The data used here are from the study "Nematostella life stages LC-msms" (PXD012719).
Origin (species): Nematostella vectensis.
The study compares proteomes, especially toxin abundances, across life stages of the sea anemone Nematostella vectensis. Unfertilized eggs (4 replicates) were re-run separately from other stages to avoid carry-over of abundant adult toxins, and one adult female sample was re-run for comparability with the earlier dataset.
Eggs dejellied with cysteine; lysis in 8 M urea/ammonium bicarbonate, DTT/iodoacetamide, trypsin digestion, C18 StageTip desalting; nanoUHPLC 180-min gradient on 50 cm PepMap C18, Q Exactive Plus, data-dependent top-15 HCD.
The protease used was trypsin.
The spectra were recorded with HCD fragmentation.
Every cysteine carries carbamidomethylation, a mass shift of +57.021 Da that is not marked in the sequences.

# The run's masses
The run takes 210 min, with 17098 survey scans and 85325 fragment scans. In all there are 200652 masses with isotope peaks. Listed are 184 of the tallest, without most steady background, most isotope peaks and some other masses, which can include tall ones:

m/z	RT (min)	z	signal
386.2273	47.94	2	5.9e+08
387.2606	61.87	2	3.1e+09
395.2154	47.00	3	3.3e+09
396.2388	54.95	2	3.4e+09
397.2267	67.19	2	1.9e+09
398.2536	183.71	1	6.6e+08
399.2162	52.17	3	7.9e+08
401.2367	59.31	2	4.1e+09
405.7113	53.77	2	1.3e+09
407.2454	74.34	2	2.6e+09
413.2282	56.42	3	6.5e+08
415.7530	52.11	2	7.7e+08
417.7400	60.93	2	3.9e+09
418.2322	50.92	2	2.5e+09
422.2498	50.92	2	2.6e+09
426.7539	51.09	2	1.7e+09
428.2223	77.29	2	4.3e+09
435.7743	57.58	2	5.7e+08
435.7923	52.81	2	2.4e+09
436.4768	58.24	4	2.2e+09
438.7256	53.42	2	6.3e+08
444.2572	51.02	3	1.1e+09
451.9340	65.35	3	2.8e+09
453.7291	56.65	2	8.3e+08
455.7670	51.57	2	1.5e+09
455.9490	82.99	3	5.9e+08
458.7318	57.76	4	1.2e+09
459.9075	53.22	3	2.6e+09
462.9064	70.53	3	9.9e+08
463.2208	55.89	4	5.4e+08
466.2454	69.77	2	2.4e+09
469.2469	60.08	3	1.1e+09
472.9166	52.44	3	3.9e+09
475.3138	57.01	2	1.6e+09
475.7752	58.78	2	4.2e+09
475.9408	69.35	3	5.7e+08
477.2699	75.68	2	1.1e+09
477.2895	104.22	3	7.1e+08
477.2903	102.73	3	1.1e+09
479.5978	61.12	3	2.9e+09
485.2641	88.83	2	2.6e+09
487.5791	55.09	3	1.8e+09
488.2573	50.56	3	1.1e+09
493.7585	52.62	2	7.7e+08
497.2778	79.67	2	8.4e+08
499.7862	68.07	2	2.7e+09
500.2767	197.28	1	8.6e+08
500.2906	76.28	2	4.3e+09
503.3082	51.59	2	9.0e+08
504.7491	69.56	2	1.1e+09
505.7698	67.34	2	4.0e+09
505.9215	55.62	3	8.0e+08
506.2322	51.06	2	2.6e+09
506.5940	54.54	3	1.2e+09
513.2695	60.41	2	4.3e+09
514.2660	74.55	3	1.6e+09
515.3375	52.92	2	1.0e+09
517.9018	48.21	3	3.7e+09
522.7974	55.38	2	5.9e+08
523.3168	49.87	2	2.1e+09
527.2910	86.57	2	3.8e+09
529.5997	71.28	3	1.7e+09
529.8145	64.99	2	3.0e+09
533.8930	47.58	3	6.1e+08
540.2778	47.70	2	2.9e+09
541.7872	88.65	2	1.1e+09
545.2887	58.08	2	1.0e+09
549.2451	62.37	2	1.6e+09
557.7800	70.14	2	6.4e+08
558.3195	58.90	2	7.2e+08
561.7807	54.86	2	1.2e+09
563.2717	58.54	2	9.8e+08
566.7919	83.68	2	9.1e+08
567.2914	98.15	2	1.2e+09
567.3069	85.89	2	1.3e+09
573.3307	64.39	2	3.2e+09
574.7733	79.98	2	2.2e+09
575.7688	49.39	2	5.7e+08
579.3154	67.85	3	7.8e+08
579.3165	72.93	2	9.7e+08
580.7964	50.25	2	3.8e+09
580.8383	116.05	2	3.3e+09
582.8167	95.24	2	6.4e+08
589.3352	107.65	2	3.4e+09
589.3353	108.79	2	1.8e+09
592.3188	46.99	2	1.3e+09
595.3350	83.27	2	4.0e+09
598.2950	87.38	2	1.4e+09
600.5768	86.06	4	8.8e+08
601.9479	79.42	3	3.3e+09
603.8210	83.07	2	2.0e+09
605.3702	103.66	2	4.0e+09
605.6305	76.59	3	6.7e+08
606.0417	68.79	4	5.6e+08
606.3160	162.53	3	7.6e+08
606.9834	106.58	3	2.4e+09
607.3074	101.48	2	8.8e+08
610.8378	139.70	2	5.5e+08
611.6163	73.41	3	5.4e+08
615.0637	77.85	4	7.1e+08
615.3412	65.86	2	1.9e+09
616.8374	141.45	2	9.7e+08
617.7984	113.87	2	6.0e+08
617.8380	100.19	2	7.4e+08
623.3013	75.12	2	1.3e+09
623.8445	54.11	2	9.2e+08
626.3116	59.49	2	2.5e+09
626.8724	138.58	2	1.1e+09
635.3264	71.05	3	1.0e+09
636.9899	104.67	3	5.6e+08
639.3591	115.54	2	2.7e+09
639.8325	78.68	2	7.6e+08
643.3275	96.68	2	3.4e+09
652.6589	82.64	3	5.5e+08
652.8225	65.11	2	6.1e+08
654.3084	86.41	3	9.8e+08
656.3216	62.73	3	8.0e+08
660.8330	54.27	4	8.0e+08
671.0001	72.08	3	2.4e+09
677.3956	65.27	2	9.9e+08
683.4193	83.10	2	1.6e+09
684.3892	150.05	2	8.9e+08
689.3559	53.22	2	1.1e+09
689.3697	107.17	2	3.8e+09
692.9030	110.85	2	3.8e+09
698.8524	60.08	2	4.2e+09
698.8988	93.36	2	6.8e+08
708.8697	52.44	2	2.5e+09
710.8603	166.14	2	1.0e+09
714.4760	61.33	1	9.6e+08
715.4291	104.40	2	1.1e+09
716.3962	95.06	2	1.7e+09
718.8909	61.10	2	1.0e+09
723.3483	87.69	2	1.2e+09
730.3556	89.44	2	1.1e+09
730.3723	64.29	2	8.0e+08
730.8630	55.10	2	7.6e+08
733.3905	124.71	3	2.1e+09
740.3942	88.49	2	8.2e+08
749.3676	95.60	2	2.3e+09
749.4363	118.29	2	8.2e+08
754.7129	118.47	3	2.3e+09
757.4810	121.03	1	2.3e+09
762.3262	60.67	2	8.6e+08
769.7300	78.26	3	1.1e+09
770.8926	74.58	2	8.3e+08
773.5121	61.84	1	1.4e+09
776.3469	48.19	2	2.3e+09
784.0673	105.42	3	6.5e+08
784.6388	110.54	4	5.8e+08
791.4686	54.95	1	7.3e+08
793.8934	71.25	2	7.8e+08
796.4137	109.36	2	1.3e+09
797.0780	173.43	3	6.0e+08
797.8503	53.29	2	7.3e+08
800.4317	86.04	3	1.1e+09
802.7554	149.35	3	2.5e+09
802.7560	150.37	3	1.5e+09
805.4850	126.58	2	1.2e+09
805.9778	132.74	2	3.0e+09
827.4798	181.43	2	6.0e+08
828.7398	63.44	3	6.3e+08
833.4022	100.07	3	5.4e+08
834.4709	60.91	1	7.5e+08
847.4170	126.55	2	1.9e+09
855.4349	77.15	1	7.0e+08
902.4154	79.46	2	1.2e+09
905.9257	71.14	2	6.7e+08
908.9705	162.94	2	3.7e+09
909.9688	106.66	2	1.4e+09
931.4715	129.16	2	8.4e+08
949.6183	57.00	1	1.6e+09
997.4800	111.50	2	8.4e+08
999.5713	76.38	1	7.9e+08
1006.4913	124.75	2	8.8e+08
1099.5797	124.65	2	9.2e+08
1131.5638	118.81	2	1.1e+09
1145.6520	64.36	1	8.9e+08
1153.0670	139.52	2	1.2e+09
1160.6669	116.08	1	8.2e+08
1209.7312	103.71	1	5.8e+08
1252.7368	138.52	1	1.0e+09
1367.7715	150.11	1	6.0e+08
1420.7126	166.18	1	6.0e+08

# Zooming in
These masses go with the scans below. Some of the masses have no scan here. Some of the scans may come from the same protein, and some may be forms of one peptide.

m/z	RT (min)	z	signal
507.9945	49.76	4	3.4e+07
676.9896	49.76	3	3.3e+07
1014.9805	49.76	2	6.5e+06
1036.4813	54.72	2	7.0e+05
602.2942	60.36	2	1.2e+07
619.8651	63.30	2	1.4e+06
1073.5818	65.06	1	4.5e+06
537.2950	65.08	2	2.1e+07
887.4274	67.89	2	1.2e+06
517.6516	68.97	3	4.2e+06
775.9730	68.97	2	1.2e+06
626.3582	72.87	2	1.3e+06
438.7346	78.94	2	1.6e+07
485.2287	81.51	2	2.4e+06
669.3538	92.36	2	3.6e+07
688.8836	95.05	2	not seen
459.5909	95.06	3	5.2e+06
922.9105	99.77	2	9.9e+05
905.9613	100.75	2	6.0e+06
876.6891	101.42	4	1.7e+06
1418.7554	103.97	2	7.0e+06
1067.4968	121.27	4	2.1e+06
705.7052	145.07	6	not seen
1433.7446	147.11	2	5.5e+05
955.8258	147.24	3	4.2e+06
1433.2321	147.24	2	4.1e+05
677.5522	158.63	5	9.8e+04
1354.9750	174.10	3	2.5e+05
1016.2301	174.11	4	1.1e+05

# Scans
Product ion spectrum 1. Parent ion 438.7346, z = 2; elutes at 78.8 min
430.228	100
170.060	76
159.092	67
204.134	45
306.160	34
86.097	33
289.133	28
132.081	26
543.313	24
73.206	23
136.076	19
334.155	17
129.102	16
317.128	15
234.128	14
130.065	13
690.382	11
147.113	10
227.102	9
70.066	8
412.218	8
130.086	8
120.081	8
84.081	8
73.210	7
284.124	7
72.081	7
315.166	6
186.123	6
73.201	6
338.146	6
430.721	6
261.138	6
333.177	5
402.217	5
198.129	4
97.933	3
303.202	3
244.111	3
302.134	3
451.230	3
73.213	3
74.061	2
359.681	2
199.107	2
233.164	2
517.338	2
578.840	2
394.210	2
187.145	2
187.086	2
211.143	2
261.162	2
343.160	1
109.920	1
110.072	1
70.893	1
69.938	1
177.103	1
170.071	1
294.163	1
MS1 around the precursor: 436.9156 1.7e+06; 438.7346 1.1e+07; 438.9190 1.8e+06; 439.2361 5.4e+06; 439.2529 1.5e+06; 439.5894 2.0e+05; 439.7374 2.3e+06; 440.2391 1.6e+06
Interpreted peaks:
147.113  y1 +K
204.134  y2 +G
333.177  y3 +E
430.228  y4 +P
543.313  y5 +I
690.382  y6 +F
334.155  b2 +WF
129.102  y1-H2O
130.086  y1-NH3
186.123  y2-H2O
315.166  y3-H2O
412.218  y4-H2O
306.160  a2
199.107  internal-PE-CO
211.143  internal-IP
227.102  internal-PE
233.164  internal-FI-CO
261.162  internal-FI
284.124  internal-PEG
70.066  imm P
84.081  imm K-NH3
86.097  imm L/I
120.081  imm F
159.092  imm W
Putative peptide: WFIPEGK
Assignment confidence: high
From: Uncharacterized protein (NEMVEDRAFT_v1g241950, A7S0B2)

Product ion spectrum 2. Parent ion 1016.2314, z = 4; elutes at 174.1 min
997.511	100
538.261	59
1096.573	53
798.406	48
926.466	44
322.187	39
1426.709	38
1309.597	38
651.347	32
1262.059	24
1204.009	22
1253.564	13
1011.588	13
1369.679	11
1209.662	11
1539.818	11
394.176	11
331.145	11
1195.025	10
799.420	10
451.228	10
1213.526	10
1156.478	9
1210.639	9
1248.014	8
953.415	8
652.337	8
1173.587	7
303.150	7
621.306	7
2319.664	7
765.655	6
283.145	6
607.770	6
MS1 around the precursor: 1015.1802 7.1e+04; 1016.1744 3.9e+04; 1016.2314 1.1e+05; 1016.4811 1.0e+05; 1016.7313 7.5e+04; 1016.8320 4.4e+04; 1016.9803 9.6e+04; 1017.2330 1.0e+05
Interpreted peaks:
322.187  y2 +FR
451.228  y3 +E
538.261  y4 +S
651.347  y5 +I
798.406  y6 +F
926.466  y7 +Q
997.511  y8 +A
1096.573  y9 +V
1209.662  y10 +L
1369.679  y11 +C
1426.709  y12 +G
1539.818  y13 +L
1309.597  b11
1262.059  b23 2+
953.415  b17-H2O 2+
1204.009  b22-NH3 2+
331.145  internal-LGC
Putative peptide: ADLWENCHIGLPDGDTEANDSLVLGCLVAQFISEFR
Assignment confidence: fairly high
From: Glycogen [starch] synthase (NEMVEDRAFT_v1g164483, A7RZD4)

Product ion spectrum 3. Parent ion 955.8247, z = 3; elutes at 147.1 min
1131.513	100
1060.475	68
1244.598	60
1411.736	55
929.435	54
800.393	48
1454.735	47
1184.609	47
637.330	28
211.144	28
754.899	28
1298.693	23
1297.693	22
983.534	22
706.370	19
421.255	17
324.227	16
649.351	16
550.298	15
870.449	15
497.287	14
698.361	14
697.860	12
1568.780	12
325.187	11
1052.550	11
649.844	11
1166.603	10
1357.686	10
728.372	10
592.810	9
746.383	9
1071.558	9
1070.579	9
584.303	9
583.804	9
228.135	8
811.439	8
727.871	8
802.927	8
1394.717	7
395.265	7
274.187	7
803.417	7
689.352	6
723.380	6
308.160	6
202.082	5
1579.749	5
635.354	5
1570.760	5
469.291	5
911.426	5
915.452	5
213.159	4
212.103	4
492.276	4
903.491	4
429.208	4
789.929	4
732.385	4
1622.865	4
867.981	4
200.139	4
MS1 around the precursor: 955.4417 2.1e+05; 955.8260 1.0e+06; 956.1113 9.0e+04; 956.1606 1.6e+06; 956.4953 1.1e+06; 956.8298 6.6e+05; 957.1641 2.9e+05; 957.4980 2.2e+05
Interpreted peaks:
274.187  y2 +VR
421.255  y3 +F
550.298  y4 +E
637.330  y5 +S
800.393  y6 +Y
929.435  y7 +E
1060.475  y8 +M
1131.513  y9 +A
1244.598  y10 +L
1357.686  y11 +L
1454.735  y12 +P
727.871  y12 2+
1568.780  y13 +N
213.159  b2 +IV
497.287  b4 +FH
723.380  b6 +PE
870.449  b7 +F
983.534  b8 +L
1184.609  b10 +SN
592.810  b10 2+
1297.693  b11 +I
649.351  b11 2+
1411.736  b12 +N
706.370  b12 2+
754.899  b13 2+ +P
811.439  b14 2+ +L
867.981  b15 2+ +L
911.426  y7-H2O
1052.550  b9-H2O
1166.603  b10-H2O
583.804  b10-H2O 2+
1394.717  b12-NH3
697.860  b12-NH3 2+
746.383  b13-NH3 2+
802.927  b14-NH3 2+
469.291  a4
200.139  internal-NI-CO
202.082  internal-SN
211.144  internal-PL
212.103  internal-NP
228.135  internal-NI
324.227  internal-PLL
325.187  internal-INP
395.265  internal-PLLA
429.208  internal-SNIN
584.303  b10-H2O 2+ isotope
698.361  b12-NH3 2+ isotope
728.372  y12 2+ isotope
1298.693  b11 isotope
Putative peptide: IVFHPEFLSNINPLLAMEYSEFVR
Assignment confidence: high
From: Glycogen [starch] synthase (NEMVEDRAFT_v1g164483, A7RZD4)

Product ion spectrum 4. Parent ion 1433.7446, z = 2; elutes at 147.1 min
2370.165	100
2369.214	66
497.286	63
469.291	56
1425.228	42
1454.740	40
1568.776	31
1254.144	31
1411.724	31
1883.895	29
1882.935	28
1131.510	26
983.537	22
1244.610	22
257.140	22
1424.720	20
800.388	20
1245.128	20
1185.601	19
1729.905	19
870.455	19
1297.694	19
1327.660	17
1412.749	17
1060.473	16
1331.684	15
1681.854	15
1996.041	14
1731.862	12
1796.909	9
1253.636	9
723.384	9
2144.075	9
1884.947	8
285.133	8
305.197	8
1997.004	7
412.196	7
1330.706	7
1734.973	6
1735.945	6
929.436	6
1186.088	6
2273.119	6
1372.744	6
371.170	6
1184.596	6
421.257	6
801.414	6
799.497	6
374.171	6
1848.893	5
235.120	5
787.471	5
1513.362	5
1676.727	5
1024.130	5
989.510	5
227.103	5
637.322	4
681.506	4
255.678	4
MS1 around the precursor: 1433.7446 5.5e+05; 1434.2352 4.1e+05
Interpreted peaks:
421.257  y3 +FVR
637.322  y5 +SE
800.388  y6 +Y
929.436  y7 +E
1060.473  y8 +M
1131.510  y9 +A
1244.610  y10 +L
1454.740  y12 +PL
1568.776  y13 +N
1681.854  y14 +I
1882.935  y16 +SN
1996.041  y17 +L
2369.214  y20 +PEF
1253.636  y21 2+ +H
497.286  b4
723.384  b6 +PE
870.455  b7 +F
983.537  b8 +L
1184.596  b10 +SN
1297.694  b11 +I
1411.724  b12 +N
1734.973  b15 +PLL
989.510  y17-H2O 2+
1245.128  y21-NH3 2+
469.291  a4
1424.720  parent-NH3 2+
227.103  internal-PE
235.120  internal-HP
257.140  internal-FH-CO
285.133  internal-FH
374.171  internal-PEF
1185.601  b10 isotope
1254.144  y21 2+ isotope
1425.228  parent-NH3 2+ isotope
Putative peptide: IVFHPEFLSNINPLLAMEYSEFVR at M+1
Assignment confidence: fairly high
Lower-ranked matches: IVFHPEFLSN(+0.98)INPLLAMEYSEFVR (very low)
From: Glycogen [starch] synthase (NEMVEDRAFT_v1g164483, A7RZD4)

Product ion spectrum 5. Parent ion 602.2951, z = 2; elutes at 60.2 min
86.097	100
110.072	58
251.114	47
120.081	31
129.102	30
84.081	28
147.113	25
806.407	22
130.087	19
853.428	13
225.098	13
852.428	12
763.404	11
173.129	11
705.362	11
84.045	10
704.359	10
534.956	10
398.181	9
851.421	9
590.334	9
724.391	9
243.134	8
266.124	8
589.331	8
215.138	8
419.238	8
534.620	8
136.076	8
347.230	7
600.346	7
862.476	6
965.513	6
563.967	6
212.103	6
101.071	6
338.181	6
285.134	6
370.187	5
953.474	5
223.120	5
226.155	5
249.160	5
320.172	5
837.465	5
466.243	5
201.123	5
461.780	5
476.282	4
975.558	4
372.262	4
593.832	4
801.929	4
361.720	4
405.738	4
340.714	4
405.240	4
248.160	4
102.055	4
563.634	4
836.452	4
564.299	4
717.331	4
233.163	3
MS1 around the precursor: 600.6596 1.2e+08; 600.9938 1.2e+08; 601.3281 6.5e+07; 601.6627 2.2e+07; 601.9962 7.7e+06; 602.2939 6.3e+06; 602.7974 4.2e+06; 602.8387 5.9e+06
Interpreted peaks: no assignments
Putative peptide: unassigned

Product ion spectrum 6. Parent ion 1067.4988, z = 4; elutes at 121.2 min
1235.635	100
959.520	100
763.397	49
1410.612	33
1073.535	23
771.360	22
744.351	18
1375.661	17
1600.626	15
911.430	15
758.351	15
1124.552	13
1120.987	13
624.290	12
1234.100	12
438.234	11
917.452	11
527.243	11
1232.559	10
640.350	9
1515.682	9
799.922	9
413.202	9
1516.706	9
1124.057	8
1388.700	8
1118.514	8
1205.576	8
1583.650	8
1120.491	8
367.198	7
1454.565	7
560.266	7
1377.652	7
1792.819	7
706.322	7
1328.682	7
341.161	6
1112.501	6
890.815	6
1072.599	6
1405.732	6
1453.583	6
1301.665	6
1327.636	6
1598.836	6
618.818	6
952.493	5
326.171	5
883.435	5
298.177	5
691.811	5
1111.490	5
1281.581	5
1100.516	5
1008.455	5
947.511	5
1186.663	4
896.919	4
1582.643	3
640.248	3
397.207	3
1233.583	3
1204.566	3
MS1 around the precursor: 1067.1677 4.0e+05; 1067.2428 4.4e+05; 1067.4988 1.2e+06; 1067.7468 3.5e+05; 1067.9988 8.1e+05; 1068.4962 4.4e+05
Interpreted peaks:
952.493  y9
1235.635  y12 +PSV
1405.732  y14 +GI
624.290  b6
771.360  b7 +F
1118.514  b10 +PSY
1281.581  b11 +Y
1410.612  b12 +E
1516.706  b26 2+
1388.700  y14-NH3
1100.516  b10-H2O
1112.501  b19-H2O 2+
298.177  internal-IPS
341.161  internal-PWG
Putative peptide: GCHLGVFPSYYEPWGYTRAECTVMGIPSVTTNLSGFGR
Assignment confidence: low
From: Glycogen [starch] synthase (NEMVEDRAFT_v1g164483, A7RZD4), if the peptide is right

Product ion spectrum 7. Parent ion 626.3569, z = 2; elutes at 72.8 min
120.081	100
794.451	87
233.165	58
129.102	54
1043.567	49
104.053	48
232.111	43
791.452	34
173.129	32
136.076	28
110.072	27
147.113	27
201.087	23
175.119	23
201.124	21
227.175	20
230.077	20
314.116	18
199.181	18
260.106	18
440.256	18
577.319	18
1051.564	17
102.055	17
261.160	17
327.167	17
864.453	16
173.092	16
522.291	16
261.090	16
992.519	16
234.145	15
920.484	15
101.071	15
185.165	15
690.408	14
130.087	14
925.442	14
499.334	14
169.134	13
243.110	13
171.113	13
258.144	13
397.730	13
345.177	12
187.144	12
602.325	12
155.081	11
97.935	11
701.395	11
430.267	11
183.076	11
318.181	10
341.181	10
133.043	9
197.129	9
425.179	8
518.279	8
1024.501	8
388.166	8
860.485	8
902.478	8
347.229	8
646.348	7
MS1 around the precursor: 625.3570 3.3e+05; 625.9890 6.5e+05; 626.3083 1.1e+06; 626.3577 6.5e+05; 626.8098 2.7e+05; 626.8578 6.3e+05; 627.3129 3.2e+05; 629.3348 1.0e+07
Interpreted peaks:
175.119  y1 +R
794.451  y8
397.730  y8 2+
201.124  b2 +TV
345.177  b4 +SG
327.167  b4-H2O
173.129  a2
Putative peptide: TVSGIPSGIPAPR
Assignment confidence: medium
From: Usherin (NEMVEDRAFT_v1g199904, A7RNY3), if the peptide is right

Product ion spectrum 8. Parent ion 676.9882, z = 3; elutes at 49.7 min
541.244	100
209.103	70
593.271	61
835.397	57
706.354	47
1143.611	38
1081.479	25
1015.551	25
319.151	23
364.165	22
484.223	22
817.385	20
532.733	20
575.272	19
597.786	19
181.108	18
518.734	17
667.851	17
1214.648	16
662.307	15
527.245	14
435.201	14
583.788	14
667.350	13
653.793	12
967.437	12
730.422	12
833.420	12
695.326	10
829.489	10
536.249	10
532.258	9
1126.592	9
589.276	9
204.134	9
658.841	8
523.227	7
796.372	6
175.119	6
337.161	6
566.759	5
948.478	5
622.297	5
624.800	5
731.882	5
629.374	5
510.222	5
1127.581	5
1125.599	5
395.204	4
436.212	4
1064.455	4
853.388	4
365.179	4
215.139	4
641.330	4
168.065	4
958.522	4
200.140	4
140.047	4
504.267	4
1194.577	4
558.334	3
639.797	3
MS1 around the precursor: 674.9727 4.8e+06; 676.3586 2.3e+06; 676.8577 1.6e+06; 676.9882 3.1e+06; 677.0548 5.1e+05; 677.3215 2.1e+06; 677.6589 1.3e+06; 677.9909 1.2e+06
Interpreted peaks:
204.134  y2 +GK
364.165  y3 +C
435.201  y4 +A
536.249  y5 +T
593.271  y6 +G
706.354  y7 +L
835.397  y8 +E
948.478  y9 +I
395.204  b4
532.258  b5 +H
695.326  b6 +Y
796.372  b7 +T
853.388  b8 +G
967.437  b9 +N
484.223  b9 2+
1081.479  b10 +N
541.244  b10 2+
597.786  b11 2+ +I
662.307  b12 2+ +E
817.385  y8-H2O
1064.455  b10-NH3
532.733  b10-NH3 2+
589.276  b11-NH3 2+
653.793  b12-NH3 2+
504.267  a5
Putative peptide: TGVHHYTGNNIELGTACGK
Assignment confidence: high
From: Large ribosomal subunit protein eL30 (NEMVEDRAFT_v1g180772, A7RQD8)

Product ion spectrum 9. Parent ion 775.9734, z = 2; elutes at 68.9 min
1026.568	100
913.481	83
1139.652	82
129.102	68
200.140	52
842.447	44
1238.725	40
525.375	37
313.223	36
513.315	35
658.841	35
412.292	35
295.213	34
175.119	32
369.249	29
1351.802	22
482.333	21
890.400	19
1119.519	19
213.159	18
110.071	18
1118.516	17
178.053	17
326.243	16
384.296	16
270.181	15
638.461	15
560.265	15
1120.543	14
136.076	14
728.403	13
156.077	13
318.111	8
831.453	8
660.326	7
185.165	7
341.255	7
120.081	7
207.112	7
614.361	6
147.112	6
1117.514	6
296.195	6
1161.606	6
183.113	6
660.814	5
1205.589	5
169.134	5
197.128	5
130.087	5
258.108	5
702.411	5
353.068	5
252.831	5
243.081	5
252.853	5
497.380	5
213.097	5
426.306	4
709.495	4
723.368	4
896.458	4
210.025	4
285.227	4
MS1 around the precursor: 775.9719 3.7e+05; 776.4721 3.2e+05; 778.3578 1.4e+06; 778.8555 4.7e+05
Interpreted peaks:
175.119  y1 +R
513.315  y4 +PQL
614.361  y5 +T
728.403  y6 +N
842.447  y7 +N
913.481  y8 +A
1026.568  y9 +I
1139.652  y10 +I
1238.725  y11 +V
1351.802  y12 +L
200.140  b2 +AK
313.223  b3 +L
412.292  b4 +V
525.375  b5 +I
638.461  b6 +I
709.495  b7 +A
896.458  y8-NH3
183.113  b2-NH3
295.213  b3-H2O
296.195  b3-NH3
285.227  a3
384.296  a4
497.380  a5
185.165  internal-LV-CO
213.159  internal-LV
326.243  internal-LVI
341.255  internal-KLV
Putative peptide: AKLVIIANNTPQLR
Assignment confidence: high
From: Large ribosomal subunit protein eL30 (NEMVEDRAFT_v1g180772, A7RQD8)

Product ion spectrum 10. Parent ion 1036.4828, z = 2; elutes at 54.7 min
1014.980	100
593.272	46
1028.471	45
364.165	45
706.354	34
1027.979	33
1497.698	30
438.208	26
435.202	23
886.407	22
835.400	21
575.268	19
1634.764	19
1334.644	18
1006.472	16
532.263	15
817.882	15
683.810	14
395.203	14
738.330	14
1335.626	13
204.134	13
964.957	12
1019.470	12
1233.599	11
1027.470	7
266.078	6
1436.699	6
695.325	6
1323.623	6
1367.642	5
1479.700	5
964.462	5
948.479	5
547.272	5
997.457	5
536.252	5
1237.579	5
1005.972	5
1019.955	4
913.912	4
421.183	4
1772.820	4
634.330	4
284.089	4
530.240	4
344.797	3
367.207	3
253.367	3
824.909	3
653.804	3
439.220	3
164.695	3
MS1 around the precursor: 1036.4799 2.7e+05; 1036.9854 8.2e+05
Relative to scan 8, the neutral mass is about 43.01 Da heavier. The peaks in common include scan 8's y2, y3, y4, y5, y6, y7, y8 and y9. Moved by the same mass, divided by the ion's charge: scan 8's b4 to 438.208, b5 to 575.268, b6 to 738.330, b12 2+ to 683.810.
Interpreted peaks:
204.134  y2 +GK
364.165  y3 +C
435.202  y4 +A
536.252  y5 +T
593.272  y6 +G
706.354  y7 +L
835.400  y8 +E
948.479  y9 +I
1233.599  y12 +GNN
1334.644  y13 +T
1497.698  y14 +Y
1634.764  y15 +H
817.882  y15 2+
886.407  y16 2+ +H
964.462  y18 2+ +GV
438.208  b4
575.268  b5 +H
738.330  b6 +Y
1237.579  b11
683.810  b12 2+ +E
1479.700  b13 +L
547.272  a5
1027.470  parent-H2O 2+
1027.979  parent-NH3 2+
964.957  y18 2+ isotope
Putative peptide: (+43.01)-TGVHHYTGNNIELGTACGK
Assignment confidence: medium
From: Large ribosomal subunit protein eL30 (NEMVEDRAFT_v1g180772, A7RQD8), if the peptide is right

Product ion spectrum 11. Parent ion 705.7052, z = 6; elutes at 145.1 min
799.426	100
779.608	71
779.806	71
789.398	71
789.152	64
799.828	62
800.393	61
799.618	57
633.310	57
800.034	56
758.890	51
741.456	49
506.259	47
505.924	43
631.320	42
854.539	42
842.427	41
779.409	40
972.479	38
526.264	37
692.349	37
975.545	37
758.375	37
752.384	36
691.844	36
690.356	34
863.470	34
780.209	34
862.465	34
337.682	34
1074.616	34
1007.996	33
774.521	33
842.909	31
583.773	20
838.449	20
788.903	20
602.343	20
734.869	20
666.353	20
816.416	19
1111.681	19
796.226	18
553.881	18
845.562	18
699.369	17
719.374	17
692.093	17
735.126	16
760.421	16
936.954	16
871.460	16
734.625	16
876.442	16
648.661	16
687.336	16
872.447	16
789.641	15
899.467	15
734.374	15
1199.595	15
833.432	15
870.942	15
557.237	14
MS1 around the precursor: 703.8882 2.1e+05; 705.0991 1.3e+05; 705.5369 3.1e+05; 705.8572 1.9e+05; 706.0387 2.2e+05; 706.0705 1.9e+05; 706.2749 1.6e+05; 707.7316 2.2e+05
Interpreted peaks:
337.682  y5 2+
789.398  y6 +D
526.264  y8 2+ +VY
583.773  y9 2+ +D
633.310  y10 2+ +V
758.375  y12 2+ +HL
505.924  y12 3+
872.447  y14 2+ +ID
936.954  y15 2+ +E
972.479  y16 2+ +A
648.661  y16 3+
1007.996  y17 2+ +A
1199.595  y21 2+
876.442  y23 3+ +TK
506.259  b5
862.465  b8 +IKD
975.545  b9 +L
1074.616  b10 +V
602.343  b11-H2O 2+
863.470  b8 isotope
Putative peptide: SFVTAIKDLVFAGIHTKPSQAAAEIDHLVDVYDDIRDR at M+3
Assignment confidence: fairly high
From: Endonuclease/exonuclease/phosphatase domain-containing protein (NEMVEDRAFT_v1g35381, A7RLW7)

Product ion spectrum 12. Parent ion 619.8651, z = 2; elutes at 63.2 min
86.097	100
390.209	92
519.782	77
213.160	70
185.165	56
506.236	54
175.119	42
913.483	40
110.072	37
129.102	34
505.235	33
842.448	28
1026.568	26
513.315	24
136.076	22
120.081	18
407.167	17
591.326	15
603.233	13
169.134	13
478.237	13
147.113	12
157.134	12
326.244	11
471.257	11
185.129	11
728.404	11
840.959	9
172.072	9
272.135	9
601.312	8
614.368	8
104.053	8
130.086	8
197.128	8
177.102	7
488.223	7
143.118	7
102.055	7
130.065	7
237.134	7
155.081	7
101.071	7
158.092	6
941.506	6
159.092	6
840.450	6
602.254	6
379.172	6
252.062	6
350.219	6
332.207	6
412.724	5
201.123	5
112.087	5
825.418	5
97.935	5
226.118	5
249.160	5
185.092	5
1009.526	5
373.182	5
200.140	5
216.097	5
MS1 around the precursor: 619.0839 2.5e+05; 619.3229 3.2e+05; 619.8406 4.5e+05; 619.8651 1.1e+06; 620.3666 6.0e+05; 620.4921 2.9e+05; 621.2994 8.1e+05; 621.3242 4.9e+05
Against scan 9, this peptide measures about 312.22 Da lighter. The peaks in common include that scan's y1, y4, y6, y7, y8 and y9. Moved by the same mass: scan 9's b5 to 213.160 (b2 here), b6 to 326.244 (b3 here).
Interpreted peaks:
175.119  y1 +R
513.315  y4 +PQL
728.404  y6 +NT
842.448  y7 +N
913.483  y8 +A
1026.568  y9 +I
213.160  b2 +VI
326.244  b3 +I
158.092  y1-NH3
825.418  y7-NH3
412.724  y7-H2O 2+
185.165  a2
86.097  imm L/I
101.071  imm Q
112.087  imm R-NH3
Putative peptide: VIIANNTPQLR
Assignment confidence: high
From: Large ribosomal subunit protein eL30 (NEMVEDRAFT_v1g180772, A7RQD8)

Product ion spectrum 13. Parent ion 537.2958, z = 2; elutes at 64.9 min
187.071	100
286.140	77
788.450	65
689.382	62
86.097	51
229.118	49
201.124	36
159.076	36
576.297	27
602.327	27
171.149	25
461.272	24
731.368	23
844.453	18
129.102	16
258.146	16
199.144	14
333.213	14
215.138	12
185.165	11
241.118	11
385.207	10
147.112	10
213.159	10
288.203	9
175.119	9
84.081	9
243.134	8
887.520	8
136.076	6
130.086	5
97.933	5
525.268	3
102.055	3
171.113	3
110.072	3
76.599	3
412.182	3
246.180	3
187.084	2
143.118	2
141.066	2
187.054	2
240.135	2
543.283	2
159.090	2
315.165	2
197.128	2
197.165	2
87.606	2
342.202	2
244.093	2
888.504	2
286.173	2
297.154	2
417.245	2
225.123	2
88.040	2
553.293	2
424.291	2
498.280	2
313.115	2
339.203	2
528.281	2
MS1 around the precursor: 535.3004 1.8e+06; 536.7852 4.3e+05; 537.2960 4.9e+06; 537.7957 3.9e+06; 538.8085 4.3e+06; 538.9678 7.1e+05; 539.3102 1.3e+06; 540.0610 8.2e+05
Interpreted peaks:
147.112  y1 +K
246.180  y2 +V
333.213  y3 +S
461.272  y5 +GA
576.297  y6 +D
689.382  y7 +L
788.450  y8 +V
887.520  y9 +V
187.071  b2 +DA
286.140  b3 +V
385.207  b4 +V
129.102  y1-H2O
130.086  y1-NH3
88.040  a1
159.076  a2
258.146  a3
143.118  internal-AV-CO
171.113  internal-AV
171.149  internal-VV-CO
185.165  internal-VL-CO
199.144  internal-VV
201.124  internal-LD-CO
213.159  internal-VL
229.118  internal-LD
244.093  internal-DGA
315.165  internal-GASV
84.081  imm K-NH3
86.097  imm L/I
Putative peptide: DAVVLDGASVK
Assignment confidence: high
From: Uncharacterized protein (NEMVEDRAFT_v1g241950, A7S0B2)

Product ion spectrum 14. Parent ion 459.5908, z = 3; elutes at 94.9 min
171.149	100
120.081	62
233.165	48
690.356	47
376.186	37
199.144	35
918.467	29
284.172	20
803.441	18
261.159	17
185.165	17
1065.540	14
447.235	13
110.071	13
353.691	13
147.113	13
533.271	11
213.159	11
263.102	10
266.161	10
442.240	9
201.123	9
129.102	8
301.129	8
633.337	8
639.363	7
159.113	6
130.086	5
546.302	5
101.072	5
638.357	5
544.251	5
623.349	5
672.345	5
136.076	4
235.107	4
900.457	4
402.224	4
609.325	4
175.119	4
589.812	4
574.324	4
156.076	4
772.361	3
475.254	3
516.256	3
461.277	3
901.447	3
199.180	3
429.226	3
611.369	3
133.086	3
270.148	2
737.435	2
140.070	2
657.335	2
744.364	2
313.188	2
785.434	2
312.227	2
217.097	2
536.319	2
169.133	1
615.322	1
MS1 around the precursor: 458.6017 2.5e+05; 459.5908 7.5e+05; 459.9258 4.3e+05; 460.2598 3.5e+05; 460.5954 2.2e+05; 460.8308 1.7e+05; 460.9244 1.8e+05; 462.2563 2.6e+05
Interpreted peaks:
147.113  y1 +K
284.172  y2 +H
447.235  y3 +Y
546.302  y4 +V
633.337  y5 +S
690.356  y6 +G
803.441  y7 +I
402.224  y7 2+
918.467  y8 +D
1065.540  y9 +F
533.271  y9 2+
589.812  y10 2+ +L
199.144  b2 +VV
312.227  b3 +L
574.324  b5 +FD
129.102  y1-H2O
130.086  y1-NH3
266.161  y2-H2O
429.226  y3-H2O
615.322  y5-H2O
672.345  y6-H2O
785.434  y7-H2O
900.457  y8-H2O
901.447  y8-NH3
171.149  a2
185.165  internal-VL-CO
213.159  internal-VL
233.165  internal-LF-CO
235.107  internal-FD-CO
261.159  internal-LF
263.102  internal-FD
301.129  internal-YH
376.186  internal-LFD
475.254  internal-VLFD
110.071  imm H
120.081  imm F
136.076  imm Y
Putative peptide: VVLFDIGSVYHK
Assignment confidence: high
From: Glycogen [starch] synthase (NEMVEDRAFT_v1g164483, A7RZD4)

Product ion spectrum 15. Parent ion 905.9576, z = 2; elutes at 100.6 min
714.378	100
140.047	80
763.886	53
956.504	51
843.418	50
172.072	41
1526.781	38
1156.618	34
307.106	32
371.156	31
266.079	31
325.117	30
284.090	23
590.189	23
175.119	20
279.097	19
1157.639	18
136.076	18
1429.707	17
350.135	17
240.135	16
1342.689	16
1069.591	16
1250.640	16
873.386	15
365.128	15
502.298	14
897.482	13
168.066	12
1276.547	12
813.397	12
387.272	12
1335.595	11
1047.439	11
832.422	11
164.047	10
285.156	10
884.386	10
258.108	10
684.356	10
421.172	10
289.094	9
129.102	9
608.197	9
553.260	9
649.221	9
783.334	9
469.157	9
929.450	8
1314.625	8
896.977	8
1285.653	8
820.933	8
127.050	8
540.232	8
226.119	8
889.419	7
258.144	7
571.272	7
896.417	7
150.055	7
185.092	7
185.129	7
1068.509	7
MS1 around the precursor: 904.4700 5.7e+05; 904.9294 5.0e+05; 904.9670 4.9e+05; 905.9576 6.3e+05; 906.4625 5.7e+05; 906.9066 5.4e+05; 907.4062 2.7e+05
Interpreted peaks:
175.119  y1 +R
387.272  y3 +IV
502.298  y4 +D
714.378  y6 +PD
843.418  y7 +E
956.504  y8 +L
1069.591  y9 +L
1156.618  y10 +S
1285.653  y11 +E
1342.689  y12 +G
1429.707  y13 +S
1526.781  y14 +P
763.886  y14 2+
172.072  b2 +GN
285.156  b3 +L
185.092  internal-PS
371.156  internal-PSGE
571.272  internal-PSGESL
Putative peptide: GNLPSGESLLEPDDIVR
Assignment confidence: fairly high
From: Glycogen [starch] synthase (NEMVEDRAFT_v1g164483, A7RZD4)

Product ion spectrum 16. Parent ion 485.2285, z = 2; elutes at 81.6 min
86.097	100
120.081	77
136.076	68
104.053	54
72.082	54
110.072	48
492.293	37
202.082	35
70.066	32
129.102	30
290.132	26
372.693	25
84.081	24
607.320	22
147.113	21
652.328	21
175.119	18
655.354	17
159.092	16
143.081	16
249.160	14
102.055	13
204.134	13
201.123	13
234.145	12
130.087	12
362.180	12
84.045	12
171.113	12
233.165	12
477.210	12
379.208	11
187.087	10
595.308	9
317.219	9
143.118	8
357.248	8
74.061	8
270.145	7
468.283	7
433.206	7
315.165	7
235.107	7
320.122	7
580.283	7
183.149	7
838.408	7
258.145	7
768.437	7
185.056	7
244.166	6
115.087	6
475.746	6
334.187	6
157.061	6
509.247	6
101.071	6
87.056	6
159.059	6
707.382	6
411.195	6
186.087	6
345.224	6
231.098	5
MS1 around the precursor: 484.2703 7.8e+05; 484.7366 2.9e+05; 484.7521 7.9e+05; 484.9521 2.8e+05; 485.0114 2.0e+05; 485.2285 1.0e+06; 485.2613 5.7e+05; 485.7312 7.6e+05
Interpreted peaks:
147.113  y1 +K
234.145  y2 +S
595.308  y5 +DFV
652.328  y6 +G
838.408  y7 +W
129.102  y1-H2O
130.087  y1-NH3
411.195  y7-NH3 2+
290.132  a2
320.122  internal-GDF
72.082  imm V
84.081  imm K-NH3
104.053  imm M
120.081  imm F
159.092  imm W
Putative peptide: MWGDFVSK
Assignment confidence: high
From: Glutathione S-transferase omega (NEMVEDRAFT_v1g83876, A7RJG9)

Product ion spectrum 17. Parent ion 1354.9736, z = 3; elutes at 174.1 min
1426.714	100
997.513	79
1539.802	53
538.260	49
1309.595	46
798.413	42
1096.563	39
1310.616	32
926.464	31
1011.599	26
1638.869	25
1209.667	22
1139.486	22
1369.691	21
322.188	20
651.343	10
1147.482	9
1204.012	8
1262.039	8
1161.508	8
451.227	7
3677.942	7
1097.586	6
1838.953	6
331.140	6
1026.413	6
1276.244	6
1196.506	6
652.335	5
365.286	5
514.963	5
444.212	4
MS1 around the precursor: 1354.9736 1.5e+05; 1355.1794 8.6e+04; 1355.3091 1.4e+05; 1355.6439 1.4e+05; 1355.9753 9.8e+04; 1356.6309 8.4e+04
Interpreted peaks:
322.188  y2 +FR
451.227  y3 +E
538.260  y4 +S
651.343  y5 +I
798.413  y6 +F
926.464  y7 +Q
997.513  y8 +A
1096.563  y9 +V
1209.667  y10 +L
1369.691  y11 +C
1426.714  y12 +G
1539.802  y13 +L
1638.869  y14 +V
1838.953  y16 +SL
1026.413  b8
1139.486  b9 +I
1196.506  b10 +G
1309.595  b11 +L
1262.039  b23 2+
1147.482  b21-NH3 2+
1204.012  b22-NH3 2+
331.140  internal-LGC
Putative peptide: ADLWENCHIGLPDGDTEANDSLVLGCLVAQFISEFR at M+1
Assignment confidence: fairly high
From: Glycogen [starch] synthase (NEMVEDRAFT_v1g164483, A7RZD4)

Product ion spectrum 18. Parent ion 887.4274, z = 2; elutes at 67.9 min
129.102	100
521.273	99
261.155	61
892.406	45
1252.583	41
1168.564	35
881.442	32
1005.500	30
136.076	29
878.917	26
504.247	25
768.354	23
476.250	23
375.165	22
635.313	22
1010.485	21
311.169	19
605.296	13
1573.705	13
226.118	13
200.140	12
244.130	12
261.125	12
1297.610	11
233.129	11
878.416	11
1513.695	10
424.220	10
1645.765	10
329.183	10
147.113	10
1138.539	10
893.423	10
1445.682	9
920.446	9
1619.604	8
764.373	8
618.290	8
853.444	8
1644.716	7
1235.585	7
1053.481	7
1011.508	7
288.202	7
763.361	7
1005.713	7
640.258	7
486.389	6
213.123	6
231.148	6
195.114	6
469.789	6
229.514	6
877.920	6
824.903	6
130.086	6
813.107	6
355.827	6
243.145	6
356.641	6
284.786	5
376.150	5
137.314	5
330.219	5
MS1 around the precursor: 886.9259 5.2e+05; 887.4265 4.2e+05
Interpreted peaks:
147.113  y1 +K
261.155  y2 +N
424.220  y3 +Y
521.273  y4 +P
635.313  y5 +N
892.406  y7 +EQ
1005.500  y8 +I
1168.564  y9 +Y
1297.610  y10 +E
1573.705  y12 +EF
200.140  b2 +KA
329.183  b3 +E
476.250  b4 +F
605.296  b5 +E
768.354  b6 +Y
881.442  b7 +I
1010.485  b8 +E
1138.539  b9 +Q
1252.583  b10 +N
129.102  y1-H2O
130.086  y1-NH3
243.145  y2-H2O
244.130  y2-NH3
504.247  y4-NH3
618.290  y5-NH3
311.169  b3-H2O
853.444  a7
877.920  parent-H2O 2+
878.416  parent-NH3 2+
233.129  internal-PY-CO
261.125  internal-PY
375.165  internal-NPY
136.076  imm Y
878.917  parent-NH3 2+ isotope
Putative peptide: KAEFEYIEQNPYNK at M+1
Assignment confidence: high
From: Glutathione S-transferase omega (NEMVEDRAFT_v1g83876, A7RJG9)

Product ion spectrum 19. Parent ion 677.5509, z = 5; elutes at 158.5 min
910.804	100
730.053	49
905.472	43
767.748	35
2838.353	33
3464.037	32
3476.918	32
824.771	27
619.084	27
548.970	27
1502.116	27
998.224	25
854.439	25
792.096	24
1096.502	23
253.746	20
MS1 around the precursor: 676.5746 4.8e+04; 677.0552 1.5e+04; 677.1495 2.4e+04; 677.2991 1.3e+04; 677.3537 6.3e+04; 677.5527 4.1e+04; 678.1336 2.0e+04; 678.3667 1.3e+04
Interpreted peaks: no assignments
Putative peptide: no confident match

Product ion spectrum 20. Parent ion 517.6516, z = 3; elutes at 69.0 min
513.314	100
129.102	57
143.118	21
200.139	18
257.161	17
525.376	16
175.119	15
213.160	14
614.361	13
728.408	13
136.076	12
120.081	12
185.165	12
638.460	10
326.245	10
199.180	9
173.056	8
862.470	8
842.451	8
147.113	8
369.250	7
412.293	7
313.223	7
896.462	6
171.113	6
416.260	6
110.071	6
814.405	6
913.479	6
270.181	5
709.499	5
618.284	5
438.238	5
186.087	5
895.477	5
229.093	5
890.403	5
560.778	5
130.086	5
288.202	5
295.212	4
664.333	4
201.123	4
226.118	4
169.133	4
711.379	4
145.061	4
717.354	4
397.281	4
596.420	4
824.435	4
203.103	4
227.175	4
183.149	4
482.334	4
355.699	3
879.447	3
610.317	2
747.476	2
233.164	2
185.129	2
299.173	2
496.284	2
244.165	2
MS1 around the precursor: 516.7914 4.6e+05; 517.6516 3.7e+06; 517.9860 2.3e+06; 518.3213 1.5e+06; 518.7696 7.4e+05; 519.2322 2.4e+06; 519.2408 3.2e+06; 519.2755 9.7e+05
The same neutral mass as scan 9, at another charge and at about the same time. Recurring here: scan 9's b6, b7, y1, y4, y5, y6, y7 and y8.
Interpreted peaks:
175.119  y1 +R
288.202  y2 +L
416.260  y3 +Q
513.314  y4 +P
257.161  y4 2+
614.361  y5 +T
728.408  y6 +N
842.451  y7 +N
913.479  y8 +A
200.139  b2 +AK
313.223  b3 +L
412.293  b4 +V
525.376  b5 +I
638.460  b6 +I
709.499  b7 +A
496.284  y4-NH3
299.173  y5-NH3 2+
711.379  y6-NH3
355.699  y6-H2O 2+
824.435  y7-H2O
895.477  y8-H2O
896.462  y8-NH3
295.212  b3-H2O
185.129  internal-IA
185.165  internal-LV-CO
186.087  internal-AN
199.180  internal-II-CO
213.160  internal-LV
226.118  internal-PQ
227.175  internal-II
229.093  internal-NN
326.245  internal-LVI
397.281  internal-VIIA
Putative peptide: AKLVIIANNTPQLR
Assignment confidence: high
From: Large ribosomal subunit protein eL30 (NEMVEDRAFT_v1g180772, A7RQD8)

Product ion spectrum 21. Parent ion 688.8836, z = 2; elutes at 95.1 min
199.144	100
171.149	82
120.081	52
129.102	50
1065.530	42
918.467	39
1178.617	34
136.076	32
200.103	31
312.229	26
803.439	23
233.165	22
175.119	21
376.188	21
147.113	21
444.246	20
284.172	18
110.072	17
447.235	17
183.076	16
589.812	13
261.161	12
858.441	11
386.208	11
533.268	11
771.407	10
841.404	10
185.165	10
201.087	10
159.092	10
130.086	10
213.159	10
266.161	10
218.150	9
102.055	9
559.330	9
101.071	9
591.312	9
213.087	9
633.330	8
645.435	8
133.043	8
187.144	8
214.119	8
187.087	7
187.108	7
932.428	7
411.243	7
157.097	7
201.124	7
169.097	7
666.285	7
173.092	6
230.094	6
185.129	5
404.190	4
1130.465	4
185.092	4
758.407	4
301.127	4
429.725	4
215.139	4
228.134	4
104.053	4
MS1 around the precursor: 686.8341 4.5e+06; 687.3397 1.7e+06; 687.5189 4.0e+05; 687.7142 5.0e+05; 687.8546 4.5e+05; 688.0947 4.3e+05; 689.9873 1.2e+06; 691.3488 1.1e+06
Same neutral mass as scan 14, in a different charge state and at about the same time. Shared peaks include that scan's y2, y3, y5, y7, y8, y9, y9 2+ and y10 2+.
Interpreted peaks:
147.113  y1 +K
284.172  y2 +H
447.235  y3 +Y
633.330  y5 +SV
803.439  y7 +IG
918.467  y8 +D
1065.530  y9 +F
533.268  y9 2+
1178.617  y10 +L
589.812  y10 2+
199.144  b2 +VV
312.229  b3 +L
129.102  y1-H2O
130.086  y1-NH3
266.161  y2-H2O
171.149  a2
169.097  internal-SV-H2O
185.165  internal-VL-CO
187.108  internal-SV
213.159  internal-VL
233.165  internal-LF-CO
261.161  internal-LF
301.127  internal-YH
376.188  internal-LFD
110.072  imm H
120.081  imm F
136.076  imm Y
Putative peptide: VVLFDIGSVYHK
Assignment confidence: high
From: Glycogen [starch] synthase (NEMVEDRAFT_v1g164483, A7RZD4)

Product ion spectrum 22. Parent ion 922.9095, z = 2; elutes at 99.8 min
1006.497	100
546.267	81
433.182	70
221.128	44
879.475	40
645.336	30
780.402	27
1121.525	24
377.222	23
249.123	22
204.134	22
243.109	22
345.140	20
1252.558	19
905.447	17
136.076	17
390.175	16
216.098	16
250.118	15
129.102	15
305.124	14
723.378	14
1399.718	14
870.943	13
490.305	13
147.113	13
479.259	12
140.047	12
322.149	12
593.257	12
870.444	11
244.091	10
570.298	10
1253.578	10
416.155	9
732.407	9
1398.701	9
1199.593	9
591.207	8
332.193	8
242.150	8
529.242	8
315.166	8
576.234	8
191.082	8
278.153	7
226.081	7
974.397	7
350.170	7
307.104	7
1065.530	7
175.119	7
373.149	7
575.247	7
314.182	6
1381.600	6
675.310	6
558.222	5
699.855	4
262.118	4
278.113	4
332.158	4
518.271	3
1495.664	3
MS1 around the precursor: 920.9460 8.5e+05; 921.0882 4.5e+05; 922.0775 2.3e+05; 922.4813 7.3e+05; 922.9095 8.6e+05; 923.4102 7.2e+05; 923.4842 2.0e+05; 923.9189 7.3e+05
Interpreted peaks:
147.113  y1 +K
204.134  y2 +G
332.193  y3 +Q
479.259  y4 +F
723.378  y6 +PF
780.402  y7 +G
1006.497  y9 +PE
1121.525  y10 +D
1252.558  y11 +M
1381.600  y12 +E
1495.664  y13 +N
249.123  b2 +TF
350.170  b3 +T
593.257  b5 +NE
129.102  y1-H2O
314.182  y3-H2O
315.166  y3-NH3
332.158  b3-H2O
575.247  b5-H2O
576.234  b5-NH3
221.128  a2
345.140  internal-TNE
675.310  internal-PEGPFF
Putative peptide: TFTNEMDPEGPFFQGK
Assignment confidence: high
From: Glutathione S-transferase omega (NEMVEDRAFT_v1g83876, A7RJG9)

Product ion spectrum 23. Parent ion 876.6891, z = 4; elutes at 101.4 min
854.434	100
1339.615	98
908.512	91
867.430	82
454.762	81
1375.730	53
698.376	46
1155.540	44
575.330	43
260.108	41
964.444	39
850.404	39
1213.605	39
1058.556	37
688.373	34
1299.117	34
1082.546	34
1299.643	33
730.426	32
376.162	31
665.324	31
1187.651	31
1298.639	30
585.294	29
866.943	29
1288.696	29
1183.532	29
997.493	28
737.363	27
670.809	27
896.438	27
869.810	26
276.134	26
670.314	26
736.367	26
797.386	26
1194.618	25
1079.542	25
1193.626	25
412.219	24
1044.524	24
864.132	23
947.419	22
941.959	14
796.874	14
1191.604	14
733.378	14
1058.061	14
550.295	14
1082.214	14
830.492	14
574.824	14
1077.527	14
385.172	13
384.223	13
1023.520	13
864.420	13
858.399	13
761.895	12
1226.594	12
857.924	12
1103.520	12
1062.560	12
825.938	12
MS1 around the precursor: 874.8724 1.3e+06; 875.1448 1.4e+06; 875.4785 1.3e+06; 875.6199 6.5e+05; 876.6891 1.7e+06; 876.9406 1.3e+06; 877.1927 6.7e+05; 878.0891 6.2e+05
Interpreted peaks:
585.294  y4
698.376  y5 +L
908.512  y7 +PI
454.762  y7 2+
1023.520  y8 +D
1044.524  y18 2+
1082.214  y29 3+
260.108  b2 +CV
1298.639  b24 2+
866.943  y15-H2O 2+
867.430  y15-NH3 2+
385.172  internal-ATDP
1082.546  y29 3+ isotope
Putative peptide: CVLGAQHPEMPPVVTHNVLNDATDPILCHIR
Assignment confidence: low
From: Glycogen [starch] synthase (NEMVEDRAFT_v1g164483, A7RZD4), if the peptide is right

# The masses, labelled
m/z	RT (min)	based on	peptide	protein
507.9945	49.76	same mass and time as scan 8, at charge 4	TGVHHYTGNNIELGTACGK	Large ribosomal subunit protein eL30 (A7RQD8)
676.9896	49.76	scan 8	TGVHHYTGNNIELGTACGK	Large ribosomal subunit protein eL30 (A7RQD8)
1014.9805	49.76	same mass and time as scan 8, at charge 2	TGVHHYTGNNIELGTACGK	Large ribosomal subunit protein eL30 (A7RQD8)
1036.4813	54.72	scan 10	(+43.01)-TGVHHYTGNNIELGTACGK (uncertain)	Large ribosomal subunit protein eL30 (A7RQD8), if the peptide is right
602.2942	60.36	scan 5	no label	-
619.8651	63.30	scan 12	VIIANNTPQLR	Large ribosomal subunit protein eL30 (A7RQD8)
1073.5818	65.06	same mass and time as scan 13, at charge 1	DAVVLDGASVK	Uncharacterized protein (A7S0B2)
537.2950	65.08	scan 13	DAVVLDGASVK	Uncharacterized protein (A7S0B2)
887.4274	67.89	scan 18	KAEFEYIEQNPYNK at M+1	Glutathione S-transferase omega (A7RJG9)
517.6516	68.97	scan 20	AKLVIIANNTPQLR	Large ribosomal subunit protein eL30 (A7RQD8)
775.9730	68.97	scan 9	AKLVIIANNTPQLR	Large ribosomal subunit protein eL30 (A7RQD8)
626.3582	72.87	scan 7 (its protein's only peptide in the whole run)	TVSGIPSGIPAPR (uncertain)	Usherin (A7RNY3), if the peptide is right (rests on one peptide)
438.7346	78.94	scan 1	WFIPEGK	Uncharacterized protein (A7S0B2)
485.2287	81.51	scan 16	MWGDFVSK	Glutathione S-transferase omega (A7RJG9)
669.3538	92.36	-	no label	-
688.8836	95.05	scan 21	VVLFDIGSVYHK	Glycogen [starch] synthase (A7RZD4)
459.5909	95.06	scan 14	VVLFDIGSVYHK	Glycogen [starch] synthase (A7RZD4)
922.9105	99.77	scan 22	TFTNEMDPEGPFFQGK	Glutathione S-transferase omega (A7RJG9)
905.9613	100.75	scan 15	GNLPSGESLLEPDDIVR	Glycogen [starch] synthase (A7RZD4)
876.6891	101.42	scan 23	CVLGAQHPEMPPVVTHNVLNDATDPILCHIR (uncertain)	Glycogen [starch] synthase (A7RZD4), if the peptide is right
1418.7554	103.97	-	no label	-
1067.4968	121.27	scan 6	GCHLGVFPSYYEPWGYTRAECTVMGIPSVTTNLSGFGR (uncertain)	Glycogen [starch] synthase (A7RZD4), if the peptide is right
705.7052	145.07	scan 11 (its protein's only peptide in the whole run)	SFVTAIKDLVFAGIHTKPSQAAAEIDHLVDVYDDIRDR at M+3	Endonuclease/exonuclease/phosphatase domain-containing protein (A7RLW7) (rests on one peptide)
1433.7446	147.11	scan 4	IVFHPEFLSNINPLLAMEYSEFVR at M+1	Glycogen [starch] synthase (A7RZD4)
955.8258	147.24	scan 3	IVFHPEFLSNINPLLAMEYSEFVR	Glycogen [starch] synthase (A7RZD4)
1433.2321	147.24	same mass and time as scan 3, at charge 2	IVFHPEFLSNINPLLAMEYSEFVR	Glycogen [starch] synthase (A7RZD4)
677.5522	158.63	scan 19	no label	-
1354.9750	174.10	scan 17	ADLWENCHIGLPDGDTEANDSLVLGCLVAQFISEFR at M+1	Glycogen [starch] synthase (A7RZD4)
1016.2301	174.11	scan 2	ADLWENCHIGLPDGDTEANDSLVLGCLVAQFISEFR	Glycogen [starch] synthase (A7RZD4)

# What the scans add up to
- Scans 1 and 13: 2 peptides of Uncharacterized protein (NEMVEDRAFT_v1g241950, A7S0B2). These scans cover residues 75-85 and 91-97 of its 157 residues.
- Scans 2, 3, 4, 14, 15, 17 and 21: 4 peptides of Glycogen [starch] synthase (NEMVEDRAFT_v1g164483, A7RZD4). These scans cover residues 104-115, 121-156, 401-417 and 465-488 of its 660 residues. Scans 6 and 23 may belong here too.
- Scans 8, 9, 12 and 20: 3 peptides of Large ribosomal subunit protein eL30 (NEMVEDRAFT_v1g180772, A7RQD8). These scans cover residues 43-56 and 69-87 of its 118 residues. Scan 10 may belong here too.
- Scans 16, 18 and 22: 3 peptides of Glutathione S-transferase omega (NEMVEDRAFT_v1g83876, A7RJG9). These scans cover residues 28-41, 97-104 and 135-150 of its 236 residues.